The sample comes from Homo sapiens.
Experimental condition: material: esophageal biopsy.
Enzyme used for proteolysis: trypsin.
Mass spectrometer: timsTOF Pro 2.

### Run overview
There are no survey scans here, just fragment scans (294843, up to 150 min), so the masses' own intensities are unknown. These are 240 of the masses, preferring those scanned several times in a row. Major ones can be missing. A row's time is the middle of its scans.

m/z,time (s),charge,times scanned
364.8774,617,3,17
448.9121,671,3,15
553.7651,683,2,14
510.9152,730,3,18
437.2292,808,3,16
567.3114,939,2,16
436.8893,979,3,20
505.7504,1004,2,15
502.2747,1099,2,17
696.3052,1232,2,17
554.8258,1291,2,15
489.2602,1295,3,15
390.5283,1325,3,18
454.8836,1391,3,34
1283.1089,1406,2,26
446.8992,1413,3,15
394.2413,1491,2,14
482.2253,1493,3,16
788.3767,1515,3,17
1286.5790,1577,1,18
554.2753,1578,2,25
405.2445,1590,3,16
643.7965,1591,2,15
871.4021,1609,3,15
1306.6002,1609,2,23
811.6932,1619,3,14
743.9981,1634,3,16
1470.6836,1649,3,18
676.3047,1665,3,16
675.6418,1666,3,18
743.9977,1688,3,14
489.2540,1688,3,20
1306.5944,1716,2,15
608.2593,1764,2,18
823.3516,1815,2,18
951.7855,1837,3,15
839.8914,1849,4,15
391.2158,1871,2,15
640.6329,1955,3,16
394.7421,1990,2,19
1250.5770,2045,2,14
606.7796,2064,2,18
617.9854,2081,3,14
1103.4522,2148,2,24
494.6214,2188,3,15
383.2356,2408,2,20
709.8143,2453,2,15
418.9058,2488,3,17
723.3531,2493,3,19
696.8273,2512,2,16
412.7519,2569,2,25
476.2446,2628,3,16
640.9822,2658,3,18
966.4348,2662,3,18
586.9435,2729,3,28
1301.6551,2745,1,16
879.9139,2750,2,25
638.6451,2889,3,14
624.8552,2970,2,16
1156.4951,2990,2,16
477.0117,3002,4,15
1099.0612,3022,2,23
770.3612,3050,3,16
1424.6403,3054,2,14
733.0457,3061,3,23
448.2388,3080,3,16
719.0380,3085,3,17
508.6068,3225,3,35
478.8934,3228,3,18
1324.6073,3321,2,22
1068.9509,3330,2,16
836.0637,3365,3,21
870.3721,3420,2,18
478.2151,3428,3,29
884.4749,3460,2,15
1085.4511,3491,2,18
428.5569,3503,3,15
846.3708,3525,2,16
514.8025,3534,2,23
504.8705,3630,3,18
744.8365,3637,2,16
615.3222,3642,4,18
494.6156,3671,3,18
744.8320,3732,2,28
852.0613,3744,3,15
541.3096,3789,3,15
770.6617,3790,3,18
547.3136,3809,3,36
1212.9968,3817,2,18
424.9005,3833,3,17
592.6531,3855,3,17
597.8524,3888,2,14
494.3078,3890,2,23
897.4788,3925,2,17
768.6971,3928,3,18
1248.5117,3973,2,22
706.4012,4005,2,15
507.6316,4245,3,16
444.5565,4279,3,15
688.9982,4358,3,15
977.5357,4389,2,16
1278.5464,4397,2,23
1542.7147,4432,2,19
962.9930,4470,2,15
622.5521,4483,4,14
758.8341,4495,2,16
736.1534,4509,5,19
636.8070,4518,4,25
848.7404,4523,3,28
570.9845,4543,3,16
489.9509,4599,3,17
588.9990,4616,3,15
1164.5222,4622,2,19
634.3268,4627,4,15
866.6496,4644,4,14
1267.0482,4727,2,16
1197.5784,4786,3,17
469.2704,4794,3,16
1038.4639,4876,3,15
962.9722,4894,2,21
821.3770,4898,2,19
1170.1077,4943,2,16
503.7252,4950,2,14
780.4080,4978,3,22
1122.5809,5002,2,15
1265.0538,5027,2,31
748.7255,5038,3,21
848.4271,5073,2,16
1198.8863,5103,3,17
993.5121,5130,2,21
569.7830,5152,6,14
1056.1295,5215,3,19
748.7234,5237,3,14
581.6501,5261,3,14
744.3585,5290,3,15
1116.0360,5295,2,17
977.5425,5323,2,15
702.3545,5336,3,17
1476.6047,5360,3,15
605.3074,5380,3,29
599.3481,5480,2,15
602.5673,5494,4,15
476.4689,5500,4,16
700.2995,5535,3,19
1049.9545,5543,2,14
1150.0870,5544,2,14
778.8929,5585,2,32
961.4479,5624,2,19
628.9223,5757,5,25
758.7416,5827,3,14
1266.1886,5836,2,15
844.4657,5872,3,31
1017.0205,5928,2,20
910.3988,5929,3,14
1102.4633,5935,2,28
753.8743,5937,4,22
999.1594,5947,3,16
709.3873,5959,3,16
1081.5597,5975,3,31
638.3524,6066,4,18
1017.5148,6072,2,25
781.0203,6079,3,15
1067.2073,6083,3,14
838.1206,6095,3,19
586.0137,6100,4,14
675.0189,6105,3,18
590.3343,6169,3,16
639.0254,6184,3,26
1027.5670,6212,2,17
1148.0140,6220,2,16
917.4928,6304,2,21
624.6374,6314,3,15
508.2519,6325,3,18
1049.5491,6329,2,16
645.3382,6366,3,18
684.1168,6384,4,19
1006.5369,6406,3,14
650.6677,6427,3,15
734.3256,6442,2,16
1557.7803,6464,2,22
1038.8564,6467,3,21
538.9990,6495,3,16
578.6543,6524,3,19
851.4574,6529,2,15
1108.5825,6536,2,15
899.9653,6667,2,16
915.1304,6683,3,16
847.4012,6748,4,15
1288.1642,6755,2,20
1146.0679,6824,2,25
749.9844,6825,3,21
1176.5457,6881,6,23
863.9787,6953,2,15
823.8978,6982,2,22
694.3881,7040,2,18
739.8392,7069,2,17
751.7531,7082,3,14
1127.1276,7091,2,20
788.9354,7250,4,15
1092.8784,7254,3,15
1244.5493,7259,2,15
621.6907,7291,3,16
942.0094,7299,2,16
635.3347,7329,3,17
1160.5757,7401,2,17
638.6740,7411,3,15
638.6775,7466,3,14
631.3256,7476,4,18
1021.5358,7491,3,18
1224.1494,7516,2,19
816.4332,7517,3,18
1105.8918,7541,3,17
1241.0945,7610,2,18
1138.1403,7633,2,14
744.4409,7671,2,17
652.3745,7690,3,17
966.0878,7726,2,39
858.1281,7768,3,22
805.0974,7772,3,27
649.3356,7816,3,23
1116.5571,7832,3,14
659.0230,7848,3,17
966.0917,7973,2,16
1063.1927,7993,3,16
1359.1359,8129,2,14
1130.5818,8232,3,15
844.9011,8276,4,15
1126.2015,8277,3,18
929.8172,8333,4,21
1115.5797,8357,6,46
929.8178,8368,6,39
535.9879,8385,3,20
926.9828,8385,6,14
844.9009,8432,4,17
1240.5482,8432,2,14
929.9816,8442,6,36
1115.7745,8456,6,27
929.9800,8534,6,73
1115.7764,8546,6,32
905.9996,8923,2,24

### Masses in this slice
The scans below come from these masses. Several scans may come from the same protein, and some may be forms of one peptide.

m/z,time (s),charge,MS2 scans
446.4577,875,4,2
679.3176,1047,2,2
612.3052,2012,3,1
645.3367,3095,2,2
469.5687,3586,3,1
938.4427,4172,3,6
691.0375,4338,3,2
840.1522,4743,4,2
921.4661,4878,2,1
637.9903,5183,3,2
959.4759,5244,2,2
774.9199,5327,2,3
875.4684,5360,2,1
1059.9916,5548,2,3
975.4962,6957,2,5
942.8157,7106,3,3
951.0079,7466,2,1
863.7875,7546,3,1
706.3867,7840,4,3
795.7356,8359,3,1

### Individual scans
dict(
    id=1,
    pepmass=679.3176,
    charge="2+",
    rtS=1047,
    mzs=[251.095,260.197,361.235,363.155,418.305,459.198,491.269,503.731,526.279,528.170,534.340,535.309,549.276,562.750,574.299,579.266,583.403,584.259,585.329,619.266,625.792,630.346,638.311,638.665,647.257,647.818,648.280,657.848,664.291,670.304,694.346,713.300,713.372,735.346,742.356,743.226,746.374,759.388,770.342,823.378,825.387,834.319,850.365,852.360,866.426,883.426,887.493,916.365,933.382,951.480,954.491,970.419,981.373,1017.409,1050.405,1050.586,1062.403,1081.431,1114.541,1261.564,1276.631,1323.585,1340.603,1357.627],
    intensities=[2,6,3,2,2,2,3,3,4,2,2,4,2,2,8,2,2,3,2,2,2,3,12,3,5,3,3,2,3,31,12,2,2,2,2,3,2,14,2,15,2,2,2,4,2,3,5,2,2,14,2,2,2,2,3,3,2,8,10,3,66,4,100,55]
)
Best hit: QDYKEGEM[Oxidation]TLK
Confidence: 99%
Other contenders: nothing close
Fragment annotation:
- 1357.627: precursor
- 670.304: precursor-H2O(2+)
- 823.378: y7
- 951.480: y8
- 759.388: y7-CH4SO
- 694.346: y6
- 1114.541: y9
- 260.197: y2
- 647.257: b5-NH3
- 630.346: y6-CH4SO
- 664.291: b5
- 850.365: b7

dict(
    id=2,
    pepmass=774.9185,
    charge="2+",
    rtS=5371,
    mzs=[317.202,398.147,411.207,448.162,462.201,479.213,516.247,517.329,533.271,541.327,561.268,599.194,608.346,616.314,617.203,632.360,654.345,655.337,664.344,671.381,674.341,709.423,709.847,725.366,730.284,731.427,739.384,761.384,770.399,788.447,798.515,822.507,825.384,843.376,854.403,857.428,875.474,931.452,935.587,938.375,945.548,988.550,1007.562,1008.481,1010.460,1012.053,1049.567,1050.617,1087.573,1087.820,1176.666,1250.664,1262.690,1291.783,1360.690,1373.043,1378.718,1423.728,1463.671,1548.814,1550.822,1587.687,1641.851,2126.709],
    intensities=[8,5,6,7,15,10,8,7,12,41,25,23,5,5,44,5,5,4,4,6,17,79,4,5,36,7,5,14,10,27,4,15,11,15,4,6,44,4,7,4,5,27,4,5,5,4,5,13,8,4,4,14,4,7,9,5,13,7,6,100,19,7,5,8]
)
Best hit: LGQM[Dioxidation]VLSGVDTVLGK
Confidence: 90%
Other contenders: nothing close
Fragment annotation:
- 1548.814: precursor
- 875.474: y9
- 788.447: y8
- 988.550: y10
- 561.268: b5
- 674.341: b6
- 462.201: b4
- 1250.664: y12
- 761.384: b7
- 1378.718: y13
- 533.271: a5
- 1360.690: y13-H2O
- 517.329: y5
- 731.427: y7
- 632.360: y6

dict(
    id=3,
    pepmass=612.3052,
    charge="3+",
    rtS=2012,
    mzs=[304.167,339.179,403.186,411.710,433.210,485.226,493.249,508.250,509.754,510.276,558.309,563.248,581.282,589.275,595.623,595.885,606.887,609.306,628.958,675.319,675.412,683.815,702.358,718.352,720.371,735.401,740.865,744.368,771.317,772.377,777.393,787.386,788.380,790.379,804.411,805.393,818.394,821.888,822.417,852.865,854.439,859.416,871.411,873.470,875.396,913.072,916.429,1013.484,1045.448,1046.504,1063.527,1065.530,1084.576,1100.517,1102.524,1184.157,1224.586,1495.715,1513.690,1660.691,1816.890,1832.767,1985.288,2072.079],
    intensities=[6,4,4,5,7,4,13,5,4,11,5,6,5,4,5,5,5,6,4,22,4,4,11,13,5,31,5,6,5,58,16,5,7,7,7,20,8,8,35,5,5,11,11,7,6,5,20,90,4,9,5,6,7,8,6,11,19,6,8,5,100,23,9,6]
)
Best hit: QARPGPQSPGSPLEEER
Confidence: 99%
Other contenders: nothing close
Fragment annotation:
- 1013.484: y9
- 772.377: y6
- 822.417: b8
- 735.401: b7
- 675.319: y5
- 916.429: y8
- 805.393: b8-NH3
- 493.249: b5-NH3
- 718.352: b7-NH3
- 510.276: b5
- 859.416: y7
- 1046.504: b11-NH3
- 818.394: y15(2+)
- 821.888: b16-H2O(2+)
- 1100.517: y10
- 433.210: y3
- 804.411: b8-H2O
- 304.167: y2
- 1063.527: b11
- 411.710: b8(2+)
- 339.179: b3-NH3

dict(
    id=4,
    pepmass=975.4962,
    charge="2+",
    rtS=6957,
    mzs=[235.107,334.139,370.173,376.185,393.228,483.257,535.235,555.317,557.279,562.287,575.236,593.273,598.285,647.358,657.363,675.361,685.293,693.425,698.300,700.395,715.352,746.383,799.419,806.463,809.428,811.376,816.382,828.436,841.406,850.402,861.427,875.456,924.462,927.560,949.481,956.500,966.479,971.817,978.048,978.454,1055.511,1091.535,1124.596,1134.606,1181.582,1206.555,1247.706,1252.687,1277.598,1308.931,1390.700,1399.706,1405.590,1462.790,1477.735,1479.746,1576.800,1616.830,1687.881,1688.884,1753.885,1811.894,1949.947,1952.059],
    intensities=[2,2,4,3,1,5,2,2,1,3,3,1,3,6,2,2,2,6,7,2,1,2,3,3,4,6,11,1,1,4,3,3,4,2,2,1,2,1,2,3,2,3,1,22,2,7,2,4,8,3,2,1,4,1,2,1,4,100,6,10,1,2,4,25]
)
Best hit: DFAPGSQLPILLYDSDAK
Confidence: 99%
Other contenders: nothing close
Fragment annotation:
- 1616.830: y15
- 1134.606: y10
- 816.382: b8
- 1688.884: y16 M+1
- 698.300: y6
- 811.376: y7
- 1687.881: y16
- 483.257: internal-PGSQL
- 924.462: y8
- 370.173: internal-PGSQ
- 1252.687: b12
- 575.236: b6
- 535.235: y5
- 334.139: b3
- 235.107: a2
- 966.479: precursor-H2O(2+)
- 1247.706: y11
- 685.293: b7-H2O
- 1462.790: y13
Apparently also in the isolation window: VFEVSLADLQNDEVAFR (2+), giving b3 376.185, b5 562.287, y7 850.402, b8 861.427, y8 978.454, y9 1091.535, y11 1277.598

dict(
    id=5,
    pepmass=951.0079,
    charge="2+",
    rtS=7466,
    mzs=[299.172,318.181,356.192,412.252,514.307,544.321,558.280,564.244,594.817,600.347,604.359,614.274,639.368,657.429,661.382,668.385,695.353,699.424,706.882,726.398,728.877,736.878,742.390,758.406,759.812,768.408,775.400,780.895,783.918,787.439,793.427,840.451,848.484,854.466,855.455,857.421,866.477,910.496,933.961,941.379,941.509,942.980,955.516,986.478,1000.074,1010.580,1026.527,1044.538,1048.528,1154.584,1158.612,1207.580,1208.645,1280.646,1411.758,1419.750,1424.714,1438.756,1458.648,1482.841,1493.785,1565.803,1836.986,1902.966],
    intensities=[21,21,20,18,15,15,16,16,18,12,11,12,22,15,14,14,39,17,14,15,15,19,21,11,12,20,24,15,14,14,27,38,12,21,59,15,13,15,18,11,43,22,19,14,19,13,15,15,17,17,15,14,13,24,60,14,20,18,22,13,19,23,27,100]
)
Best hit: NALLQSNLSQTQLATIW
Confidence: 60%
Other contenders: nothing close
Fragment annotation:
- 1411.758: b13
- 941.509: b9
- 1280.646: b12-H2O
- 1565.803: b15-H2O
- 299.172: b3
- 318.181: y2
- 854.466: b8
- 412.252: b4

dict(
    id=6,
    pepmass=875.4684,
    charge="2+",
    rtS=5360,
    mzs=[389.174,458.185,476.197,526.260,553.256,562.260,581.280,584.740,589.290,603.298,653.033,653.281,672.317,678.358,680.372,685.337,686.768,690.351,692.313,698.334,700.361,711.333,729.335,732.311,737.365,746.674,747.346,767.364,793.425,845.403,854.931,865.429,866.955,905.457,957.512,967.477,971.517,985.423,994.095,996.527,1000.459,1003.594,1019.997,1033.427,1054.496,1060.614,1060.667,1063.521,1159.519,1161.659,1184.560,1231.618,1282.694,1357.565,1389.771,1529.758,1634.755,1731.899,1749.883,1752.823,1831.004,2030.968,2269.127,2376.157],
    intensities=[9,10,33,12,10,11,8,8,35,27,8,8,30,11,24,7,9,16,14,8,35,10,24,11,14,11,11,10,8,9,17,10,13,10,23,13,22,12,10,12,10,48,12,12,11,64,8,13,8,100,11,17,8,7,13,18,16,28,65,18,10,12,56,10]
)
Best hit: STATDITGPIILQTYR
Confidence: 90%
Other contenders: nothing close
Fragment annotation:
- 1161.659: y10
- 1060.614: y9
- 1003.594: y8
- 476.197: b5
- 672.317: b7-H2O
- 680.372: y5
- 729.335: b8-H2O
- 1389.771: y12
- 866.955: precursor-NH3(2+)
- 747.346: b8
- 458.185: b5-H2O

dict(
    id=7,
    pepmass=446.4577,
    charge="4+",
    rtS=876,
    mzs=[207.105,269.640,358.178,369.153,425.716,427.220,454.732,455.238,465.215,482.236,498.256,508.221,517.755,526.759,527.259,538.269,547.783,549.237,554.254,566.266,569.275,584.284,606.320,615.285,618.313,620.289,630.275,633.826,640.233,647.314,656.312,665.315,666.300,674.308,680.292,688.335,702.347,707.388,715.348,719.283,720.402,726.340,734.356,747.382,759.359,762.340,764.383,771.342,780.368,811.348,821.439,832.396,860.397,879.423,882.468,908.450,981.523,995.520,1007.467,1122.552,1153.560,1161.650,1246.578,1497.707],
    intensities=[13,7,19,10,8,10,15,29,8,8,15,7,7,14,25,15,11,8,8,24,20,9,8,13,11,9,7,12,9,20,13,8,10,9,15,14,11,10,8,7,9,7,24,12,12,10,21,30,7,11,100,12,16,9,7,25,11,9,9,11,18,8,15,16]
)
Best hit: DGRGPM[Oxidation]TGSSGGDR[Dimethyl]GGFK
Confidence: 30%
Other contenders: nothing close
Fragment annotation:
- 821.439: y8
- 908.450: y9
- 566.266: b6-CH4SO
- 1153.560: y12
- 498.256: y10(2+)
- 454.732: y9(2+)
- 526.759: y11(2+)
- 747.382: y7-NH3
- 707.388: y6
- 369.153: b4-NH3
- 465.215: b5-H2O
- 517.755: y11-H2O(2+)
- 630.275: b6

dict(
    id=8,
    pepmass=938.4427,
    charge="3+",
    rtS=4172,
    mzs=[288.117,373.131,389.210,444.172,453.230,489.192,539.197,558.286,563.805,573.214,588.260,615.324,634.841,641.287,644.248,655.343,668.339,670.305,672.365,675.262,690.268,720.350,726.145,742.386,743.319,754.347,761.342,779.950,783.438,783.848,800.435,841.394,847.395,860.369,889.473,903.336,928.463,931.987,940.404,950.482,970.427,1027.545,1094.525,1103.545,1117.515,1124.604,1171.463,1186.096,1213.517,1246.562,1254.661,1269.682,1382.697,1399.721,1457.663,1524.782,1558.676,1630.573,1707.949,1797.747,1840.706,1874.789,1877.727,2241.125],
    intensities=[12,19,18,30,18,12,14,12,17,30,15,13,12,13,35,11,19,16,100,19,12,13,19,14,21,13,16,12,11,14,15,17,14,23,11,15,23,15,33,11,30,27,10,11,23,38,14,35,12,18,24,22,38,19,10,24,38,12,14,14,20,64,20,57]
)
Best hit: [Acetyl]-SADGAEADGSTQVTVEEPVQQPSVVDR
Confidence: 90%
Other contenders: nothing close
Fragment annotation:
- 672.365: y6
- 2241.125: y21
- 1382.697: y12
- 1124.604: y10
- 644.248: b7
- 573.214: b6
- 444.172: b5
- 1027.545: y9
- 373.131: b4
- 389.210: y3
- 800.435: y7
- 903.336: b10
- 1213.517: b13-H2O
- 288.117: a3
- 558.286: y5-NH3
- 655.343: y6-NH3

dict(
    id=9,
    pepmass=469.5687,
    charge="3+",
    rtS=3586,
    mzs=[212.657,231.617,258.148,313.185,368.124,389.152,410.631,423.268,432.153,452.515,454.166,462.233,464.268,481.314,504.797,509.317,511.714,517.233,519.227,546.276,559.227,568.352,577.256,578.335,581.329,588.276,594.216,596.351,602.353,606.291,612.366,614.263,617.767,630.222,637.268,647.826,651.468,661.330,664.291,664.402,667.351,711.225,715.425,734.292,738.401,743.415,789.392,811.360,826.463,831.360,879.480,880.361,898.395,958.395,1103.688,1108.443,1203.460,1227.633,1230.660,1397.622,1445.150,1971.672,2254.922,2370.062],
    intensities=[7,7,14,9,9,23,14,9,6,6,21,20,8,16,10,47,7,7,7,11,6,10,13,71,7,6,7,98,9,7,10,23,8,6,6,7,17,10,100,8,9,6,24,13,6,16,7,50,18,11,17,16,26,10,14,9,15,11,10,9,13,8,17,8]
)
Best hit: GVRPVSFSDWEK
Confidence: 90%
Other contenders: nothing close
Fragment annotation:
- 664.291: y5
- 596.351: b6
- 578.335: b6-H2O
- 811.360: y6
- 509.317: b5
- 898.395: y7
- 715.425: a7
- 462.233: y3
- 743.415: b7
- 258.148: y2-H2O
- 577.256: y4
- 568.352: a6
- 231.617: y3(2+)

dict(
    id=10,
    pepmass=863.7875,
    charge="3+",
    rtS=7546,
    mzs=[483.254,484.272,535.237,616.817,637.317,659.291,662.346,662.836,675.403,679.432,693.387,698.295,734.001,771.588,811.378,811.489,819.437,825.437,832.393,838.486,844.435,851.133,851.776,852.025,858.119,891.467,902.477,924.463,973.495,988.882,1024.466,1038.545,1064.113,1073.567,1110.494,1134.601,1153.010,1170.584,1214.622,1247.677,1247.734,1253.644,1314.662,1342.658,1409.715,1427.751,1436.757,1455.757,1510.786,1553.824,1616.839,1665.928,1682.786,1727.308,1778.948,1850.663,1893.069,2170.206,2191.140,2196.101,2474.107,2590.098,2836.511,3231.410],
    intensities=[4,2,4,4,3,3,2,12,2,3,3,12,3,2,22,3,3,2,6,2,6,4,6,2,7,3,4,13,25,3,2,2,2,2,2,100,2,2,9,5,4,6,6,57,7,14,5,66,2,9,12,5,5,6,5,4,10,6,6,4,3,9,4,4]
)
Compared with scan 4, this peptide measures about 639.36 Da heavier. Recurring here: that scan's y5, y6, y7, y8, y10 and y15. Moved by the same mass: that scan's b3 to 973.495 (b9 here), b6 to 1214.622 (b12 here), b8 to 1455.757 (b14 here).
Best hit: SPDVLKDFAPGSQLPILLYDSDAK
Confidence: 90%
Other contenders: nothing close
Fragment annotation:
- 1134.601: y10
- 1455.757: b14
- 1342.658: b13
- 973.495: b9
- 811.378: y7
- 1427.751: a14
- 924.463: y8
- 662.836: b13-H2O(2+)
- 698.295: y6
- 1616.839: y15
- 1214.622: b12
- 858.119: precursor-NH3(3+)
- 1314.662: a13
- 844.435: y16(2+)
- 2191.140: y20
- 1778.948: b17
- 1247.677: y11
- 483.254: internal-PGSQL
- 535.237: y5
- 902.477: b8

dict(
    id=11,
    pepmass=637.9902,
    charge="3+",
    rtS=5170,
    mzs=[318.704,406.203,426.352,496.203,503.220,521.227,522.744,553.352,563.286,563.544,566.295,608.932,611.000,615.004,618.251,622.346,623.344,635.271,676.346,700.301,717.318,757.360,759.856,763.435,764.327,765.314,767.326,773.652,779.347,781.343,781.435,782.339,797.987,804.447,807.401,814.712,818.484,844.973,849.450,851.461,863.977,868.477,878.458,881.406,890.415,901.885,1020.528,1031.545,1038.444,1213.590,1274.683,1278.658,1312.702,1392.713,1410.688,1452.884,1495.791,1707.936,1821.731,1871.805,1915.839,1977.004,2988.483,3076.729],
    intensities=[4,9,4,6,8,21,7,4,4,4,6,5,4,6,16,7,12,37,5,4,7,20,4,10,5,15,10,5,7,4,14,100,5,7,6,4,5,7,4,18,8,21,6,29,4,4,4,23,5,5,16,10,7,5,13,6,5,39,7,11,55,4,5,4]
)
Best hit: DLKPVLDSYVFNDGSSR
Confidence: 90%
Other contenders: nothing close
Fragment annotation:
- 782.339: y7
- 635.271: y6
- 881.406: y8
- 1031.545: b9
- 868.477: b8
- 521.227: y5
- 851.461: b8-NH3
- 618.251: y6-NH3
- 765.314: y7-NH3
- 781.435: b7
- 763.435: b7-H2O
- 406.203: y4
- 503.220: y5-H2O
- 522.744: y9(2+)
- 764.327: y7-H2O

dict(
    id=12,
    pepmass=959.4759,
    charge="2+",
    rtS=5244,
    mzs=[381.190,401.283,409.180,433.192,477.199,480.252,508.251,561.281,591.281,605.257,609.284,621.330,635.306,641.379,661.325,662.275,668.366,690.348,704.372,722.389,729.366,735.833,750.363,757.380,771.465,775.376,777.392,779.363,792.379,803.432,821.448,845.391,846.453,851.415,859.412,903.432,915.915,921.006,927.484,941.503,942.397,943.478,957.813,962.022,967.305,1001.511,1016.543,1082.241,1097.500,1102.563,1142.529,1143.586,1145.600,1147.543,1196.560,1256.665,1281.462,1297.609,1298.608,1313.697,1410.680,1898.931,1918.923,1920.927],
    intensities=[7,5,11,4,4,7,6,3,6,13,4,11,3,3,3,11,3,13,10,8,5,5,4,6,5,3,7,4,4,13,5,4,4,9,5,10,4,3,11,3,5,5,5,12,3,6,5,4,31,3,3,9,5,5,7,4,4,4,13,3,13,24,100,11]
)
Best hit: SLM[Oxidation]EQGIQEDEQLLLR
Confidence: 90%
Other contenders: nothing close
Fragment annotation:
- 605.257: b5
- 662.275: b6
- 903.432: b8
- 1143.586: y9
- 777.392: y13-NH3(2+)
- 859.412: y14(2+)
- 771.465: y6
- 401.283: y3
- 477.199: b4
- 1256.665: y10
- 1313.697: y11
- 775.376: b7

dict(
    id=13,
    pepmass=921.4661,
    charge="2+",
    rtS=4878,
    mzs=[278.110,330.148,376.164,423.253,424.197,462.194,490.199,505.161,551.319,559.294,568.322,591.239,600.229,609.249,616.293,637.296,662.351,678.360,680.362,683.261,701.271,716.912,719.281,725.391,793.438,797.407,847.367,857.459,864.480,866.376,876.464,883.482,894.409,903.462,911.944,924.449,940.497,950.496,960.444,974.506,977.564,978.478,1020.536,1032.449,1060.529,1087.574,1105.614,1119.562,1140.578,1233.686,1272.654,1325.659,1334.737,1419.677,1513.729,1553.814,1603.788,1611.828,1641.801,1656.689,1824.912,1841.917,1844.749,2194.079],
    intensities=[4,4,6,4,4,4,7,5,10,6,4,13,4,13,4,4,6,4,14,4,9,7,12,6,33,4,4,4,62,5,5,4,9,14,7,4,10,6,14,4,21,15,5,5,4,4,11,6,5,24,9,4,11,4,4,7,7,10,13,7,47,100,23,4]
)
Best hit: ETYNTQQLALEQLYK
Confidence: 99%
Other contenders: nothing close
Fragment annotation:
- 1841.917: precursor
- 864.480: y7
- 793.438: y6
- 1233.686: y10
- 977.564: y8
- 960.444: b8-H2O
- 680.362: y5
- 591.239: b5-H2O
- 609.249: b5
- 1105.614: y9
- 1334.737: y11
- 551.319: y4
- 1611.828: y13
- 490.199: b4-H2O
- 662.351: y5-H2O
- 1032.449: b9-NH3
- 423.253: y3
- 797.407: y13-H2O(2+)
- 1419.677: b12
- 847.367: b7-H2O

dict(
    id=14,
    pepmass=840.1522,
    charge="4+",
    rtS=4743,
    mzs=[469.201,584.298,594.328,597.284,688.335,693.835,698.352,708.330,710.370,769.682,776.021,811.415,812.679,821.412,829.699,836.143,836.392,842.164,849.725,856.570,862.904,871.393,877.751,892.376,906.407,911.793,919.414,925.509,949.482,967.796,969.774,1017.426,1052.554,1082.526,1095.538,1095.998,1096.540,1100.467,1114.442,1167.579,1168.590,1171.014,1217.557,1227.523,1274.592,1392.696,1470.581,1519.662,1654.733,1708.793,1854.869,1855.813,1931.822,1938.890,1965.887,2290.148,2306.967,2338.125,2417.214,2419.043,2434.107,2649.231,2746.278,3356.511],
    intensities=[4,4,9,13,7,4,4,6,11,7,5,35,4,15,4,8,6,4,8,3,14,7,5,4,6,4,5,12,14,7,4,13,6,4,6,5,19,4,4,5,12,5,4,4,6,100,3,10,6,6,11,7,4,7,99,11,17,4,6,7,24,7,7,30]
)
Best hit: LEHDVNIQFPDKDDGNQPQDQITITGYEK
Confidence: 90%
Other contenders: nothing close
Fragment annotation:
- 1392.696: y12
- 1965.887: b17
- 811.415: y7
- 2434.107: b21
- 1096.540: b9
- 821.412: b7
- 949.482: b8
- 597.284: y5
- 710.370: y6
- 849.725: b22(3+)
- 2746.278: y24-H2O
- 688.335: y12-NH3(2+)
- 1052.554: y9
- 708.330: b6
- 919.414: b16(2+)
- 1167.579: y10
- 1095.998: b19(2+)
- 1217.557: b21(2+)
- 469.201: internal-QPQD
- 584.298: y10(2+)

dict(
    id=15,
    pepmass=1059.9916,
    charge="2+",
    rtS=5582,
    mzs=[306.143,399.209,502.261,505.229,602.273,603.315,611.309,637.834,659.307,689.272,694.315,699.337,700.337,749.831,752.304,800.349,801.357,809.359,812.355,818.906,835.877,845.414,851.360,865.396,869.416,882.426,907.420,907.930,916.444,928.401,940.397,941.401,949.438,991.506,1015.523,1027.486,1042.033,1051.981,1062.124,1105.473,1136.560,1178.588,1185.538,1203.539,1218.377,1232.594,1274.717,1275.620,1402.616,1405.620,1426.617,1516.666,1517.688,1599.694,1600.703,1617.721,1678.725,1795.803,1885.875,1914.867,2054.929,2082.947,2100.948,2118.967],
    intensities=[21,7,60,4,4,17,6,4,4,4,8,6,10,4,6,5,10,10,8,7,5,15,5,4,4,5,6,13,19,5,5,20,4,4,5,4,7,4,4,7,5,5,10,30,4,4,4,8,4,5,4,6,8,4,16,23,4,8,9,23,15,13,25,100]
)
Best hit: EALDHM[Oxidation]VEYVAQNTPVTW
Confidence: 98%
Other contenders: nothing close
Fragment annotation:
- 2118.967: precursor
- 502.261: y4
- 1203.539: b10
- 1617.721: b14
- 1914.867: b17
- 306.143: y2
- 941.401: b8
- 916.444: y8
- 603.315: y5
- 1600.703: b14-NH3
- 845.414: y7
- 809.359: b14(2+)
- 700.337: y6-NH3
- 1185.538: b10-H2O
- 812.355: b7
- 1795.803: b16-H2O
- 907.420: b16(2+)
- 1516.666: b13
- 699.337: y6-H2O
- 1015.523: y9
- 1178.588: y10
- 800.349: b14-H2O(2+)
- 602.273: b10(2+)
- 949.438: b17-NH3(2+)
- 1402.616: b12
- 749.831: b13-H2O(2+)
- 1599.694: b14-H2O

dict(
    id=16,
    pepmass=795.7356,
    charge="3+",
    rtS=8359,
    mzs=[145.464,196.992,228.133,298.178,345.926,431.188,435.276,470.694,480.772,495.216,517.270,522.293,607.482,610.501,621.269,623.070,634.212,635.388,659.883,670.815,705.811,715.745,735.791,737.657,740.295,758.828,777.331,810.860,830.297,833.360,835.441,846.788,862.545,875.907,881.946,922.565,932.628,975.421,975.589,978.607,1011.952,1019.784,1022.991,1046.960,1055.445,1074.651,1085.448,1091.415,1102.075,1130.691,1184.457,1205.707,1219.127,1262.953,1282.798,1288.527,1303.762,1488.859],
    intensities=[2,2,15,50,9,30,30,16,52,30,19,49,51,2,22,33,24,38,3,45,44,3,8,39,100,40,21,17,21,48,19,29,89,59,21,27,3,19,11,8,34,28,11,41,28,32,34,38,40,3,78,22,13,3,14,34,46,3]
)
Best hit: GKTM[Oxidation]ADSSYQPEVLNILSFLR
Confidence: 90%
Other contenders: nothing close
Fragment annotation:
- 875.907: b16(2+)
- 522.293: y4
- 705.811: b13(2+)
- 635.388: y5
- 1085.448: b10
- 1074.651: y9
- 435.276: y3
- 810.860: b15-NH3(2+)
- 470.694: b9-NH3(2+)
- 975.589: y8

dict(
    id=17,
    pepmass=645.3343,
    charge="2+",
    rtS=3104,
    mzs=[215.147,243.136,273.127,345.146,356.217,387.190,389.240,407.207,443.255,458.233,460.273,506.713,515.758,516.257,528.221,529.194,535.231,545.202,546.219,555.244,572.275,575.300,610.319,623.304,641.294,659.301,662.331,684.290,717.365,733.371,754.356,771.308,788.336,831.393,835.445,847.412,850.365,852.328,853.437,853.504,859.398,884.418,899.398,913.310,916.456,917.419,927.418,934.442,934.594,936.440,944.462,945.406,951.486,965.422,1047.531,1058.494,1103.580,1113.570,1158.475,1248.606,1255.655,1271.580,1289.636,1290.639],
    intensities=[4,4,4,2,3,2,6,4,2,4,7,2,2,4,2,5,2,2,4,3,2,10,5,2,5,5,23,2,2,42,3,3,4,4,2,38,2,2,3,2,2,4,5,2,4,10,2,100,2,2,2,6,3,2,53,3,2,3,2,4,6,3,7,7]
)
Best hit: ELISNASDALEK
Confidence: 99%
Other contenders: nothing close
Fragment annotation:
- 934.442: y9
- 1047.531: y10
- 733.371: y7
- 847.412: y8
- 662.331: y6
- 917.419: y9-NH3
- 575.300: y5
- 460.273: y4
- 389.240: y3
- 610.319: b6-H2O
- 243.136: b2
- 356.217: b3
- 443.255: b4
- 515.758: y10-NH3(2+)

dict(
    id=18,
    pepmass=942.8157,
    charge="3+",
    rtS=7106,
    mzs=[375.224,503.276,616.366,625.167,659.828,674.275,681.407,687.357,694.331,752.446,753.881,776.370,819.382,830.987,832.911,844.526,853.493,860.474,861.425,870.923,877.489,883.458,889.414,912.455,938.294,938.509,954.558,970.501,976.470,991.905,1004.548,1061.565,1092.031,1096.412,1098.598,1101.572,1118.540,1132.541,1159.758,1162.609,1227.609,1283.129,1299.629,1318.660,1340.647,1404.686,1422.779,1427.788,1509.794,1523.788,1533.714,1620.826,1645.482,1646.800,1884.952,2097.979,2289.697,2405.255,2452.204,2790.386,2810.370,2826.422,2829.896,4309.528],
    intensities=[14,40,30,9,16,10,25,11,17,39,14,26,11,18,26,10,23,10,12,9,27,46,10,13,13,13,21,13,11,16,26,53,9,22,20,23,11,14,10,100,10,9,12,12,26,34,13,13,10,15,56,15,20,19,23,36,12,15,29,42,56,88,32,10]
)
Best hit: RGPTGVIATTM[Oxidation]TDSFLTGQM[Oxidation]LLQDLK
Confidence: 99%
Other contenders: nothing close
Fragment annotation:
- 1162.609: y10
- 2826.422: precursor
- 1533.714: b15-H2O
- 1061.565: y9
- 883.458: b17(2+)
- 503.276: y4
- 752.446: b8
- 2097.979: b20
- 1404.686: b14
- 616.366: y5
- 2452.204: b23
- 1340.647: b25(2+)
- 1004.548: y8
- 832.911: b16(2+)
- 776.370: b15(2+)
- 681.407: b7
- 1101.572: b11
- 853.493: b9
- 1646.800: b16-H2O
- 694.331: b14-NH3(2+)
- 375.224: y3
- 1422.779: y12
- 1299.629: b13-H2O
- 1509.794: y13

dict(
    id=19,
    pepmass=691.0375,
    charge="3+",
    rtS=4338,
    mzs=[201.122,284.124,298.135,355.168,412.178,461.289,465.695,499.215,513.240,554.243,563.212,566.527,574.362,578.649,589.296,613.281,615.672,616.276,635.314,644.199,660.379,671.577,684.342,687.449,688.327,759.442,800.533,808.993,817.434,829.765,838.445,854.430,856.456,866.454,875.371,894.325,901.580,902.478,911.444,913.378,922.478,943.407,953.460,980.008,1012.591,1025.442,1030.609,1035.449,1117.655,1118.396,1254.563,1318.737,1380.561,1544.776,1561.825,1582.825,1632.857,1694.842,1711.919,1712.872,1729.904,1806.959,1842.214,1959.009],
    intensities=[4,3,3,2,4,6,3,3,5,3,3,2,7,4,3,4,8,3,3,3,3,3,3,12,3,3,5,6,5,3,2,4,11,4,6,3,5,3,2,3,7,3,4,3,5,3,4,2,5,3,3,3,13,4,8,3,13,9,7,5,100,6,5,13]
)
Best hit: IDLPAENSNSETIIITGKR
Confidence: 99%
Other contenders: nothing close
Fragment annotation:
- 1729.904: y16
- 1632.857: y15
- 687.449: y6
- 856.456: y16-H2O(2+)
- 1694.842: b16-NH3
- 1561.825: y14
- 1711.919: y16-H2O
- 574.362: y5
- 461.289: y4
- 1117.655: y10
- 1712.872: y16-NH3
- 800.533: y7
- 901.580: y8
- 201.122: a2
- 1030.609: y9
- 1544.776: y14-NH3
- 499.215: internal-PAENS
- 1318.737: y12
- 1254.563: b12-NH3

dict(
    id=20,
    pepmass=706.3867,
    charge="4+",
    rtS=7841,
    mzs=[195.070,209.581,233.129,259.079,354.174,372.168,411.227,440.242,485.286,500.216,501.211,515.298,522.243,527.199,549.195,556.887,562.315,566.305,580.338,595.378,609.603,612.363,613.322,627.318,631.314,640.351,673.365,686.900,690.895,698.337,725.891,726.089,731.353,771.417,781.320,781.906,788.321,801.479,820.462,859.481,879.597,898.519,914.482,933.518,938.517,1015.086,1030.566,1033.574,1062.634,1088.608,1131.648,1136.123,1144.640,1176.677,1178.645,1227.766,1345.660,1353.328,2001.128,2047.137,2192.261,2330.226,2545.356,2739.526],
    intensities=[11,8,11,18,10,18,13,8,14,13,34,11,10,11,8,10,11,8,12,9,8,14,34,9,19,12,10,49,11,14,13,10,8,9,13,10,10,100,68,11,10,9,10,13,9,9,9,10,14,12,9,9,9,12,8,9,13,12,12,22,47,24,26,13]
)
Best hit: EM[Oxidation]IQLPGARPILDPVDFLGLQDKIK
Confidence: 60%
Other contenders: nothing close
Fragment annotation:
- 801.479: y7
- 686.900: y12(2+)
- 2192.261: y20
- 501.211: b4-NH3
- 2545.356: b23-H2O
- 631.314: b5
- 372.168: b3-H2O
- 259.079: b2-H2O
- 500.216: b4-H2O
- 725.891: b13(2+)
- 1176.677: y10
- 1144.640: y21-NH3(2+)
- 898.519: y24(3+)

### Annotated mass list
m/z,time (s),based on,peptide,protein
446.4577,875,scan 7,DGRGPM[Oxidation]TGSSGGDR[Dimethyl]GGFK (only a guess),"TAF15, if the peptide is right"
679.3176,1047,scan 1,QDYKEGEM[Oxidation]TLK,PSMA4
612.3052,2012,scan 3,QARPGPQSPGSPLEEER,NCF1B (or a close relative)
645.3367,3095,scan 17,ELISNASDALEK,TRAP1
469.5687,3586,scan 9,GVRPVSFSDWEK,FDXR
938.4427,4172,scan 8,[Acetyl]-SADGAEADGSTQVTVEEPVQQPSVVDR,PLIN3
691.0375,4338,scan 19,IDLPAENSNSETIIITGKR,HDLBP
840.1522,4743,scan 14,LEHDVNIQFPDKDDGNQPQDQITITGYEK,HDLBP
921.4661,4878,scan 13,ETYNTQQLALEQLYK,ITSN2
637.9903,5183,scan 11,DLKPVLDSYVFNDGSSR,TSG101
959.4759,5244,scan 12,SLM[Oxidation]EQGIQEDEQLLLR,FERMT1
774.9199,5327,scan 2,LGQM[Dioxidation]VLSGVDTVLGK,PLIN3
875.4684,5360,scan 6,STATDITGPIILQTYR,NCF1B (or a close relative)
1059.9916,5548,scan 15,EALDHM[Oxidation]VEYVAQNTPVTW,PLIN3
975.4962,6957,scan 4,DFAPGSQLPILLYDSDAK,CLIC3
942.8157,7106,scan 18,RGPTGVIATTM[Oxidation]TDSFLTGQM[Oxidation]LLQDLK,FDXR
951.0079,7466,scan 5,NALLQSNLSQTQLATIW (uncertain),"ITSN2, if the peptide is right"
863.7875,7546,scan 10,SPDVLKDFAPGSQLPILLYDSDAK,CLIC3
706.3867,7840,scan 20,EM[Oxidation]IQLPGARPILDPVDFLGLQDKIK (uncertain),"FDXR, if the peptide is right"
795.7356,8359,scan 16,GKTM[Oxidation]ADSSYQPEVLNILSFLR,FERMT1

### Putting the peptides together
- Scans 2, 8 and 15: 3 peptides of Perilipin-3 (PLIN3, O60664). These scans cover residues 2-28, 181-195 and 399-416 of its 434 residues.
- Scans 3 and 6: 2 peptides of Putative neutrophil cytosol factor 1B (NCF1B, A6NI72). These scans cover residues 148-163 and 339-355 of its 391 residues. Each could also come from a close relative.
- Scans 4 and 10: 2 peptides of Chloride intracellular channel protein 3 (CLIC3, O95833). These scans cover residues 49-72 of its 236 residues.
- Scans 9 and 18: 2 peptides of NADPH:adrenodoxin oxidoreductase, mitochondrial (FDXR, P22570). These scans cover residues 401-426 and 449-460 of its 491 residues. Scan 20 may belong here too.
- Scans 12 and 16: 2 peptides of Fermitin family homolog 1 (FERMT1, Q9BQL6). These scans cover residues 256-271 and 474-494 of its 677 residues.
- Scans 14 and 19: 2 peptides of Vigilin (HDLBP, Q00341). These scans cover residues 615-633 and 1080-1108 of its 1268 residues.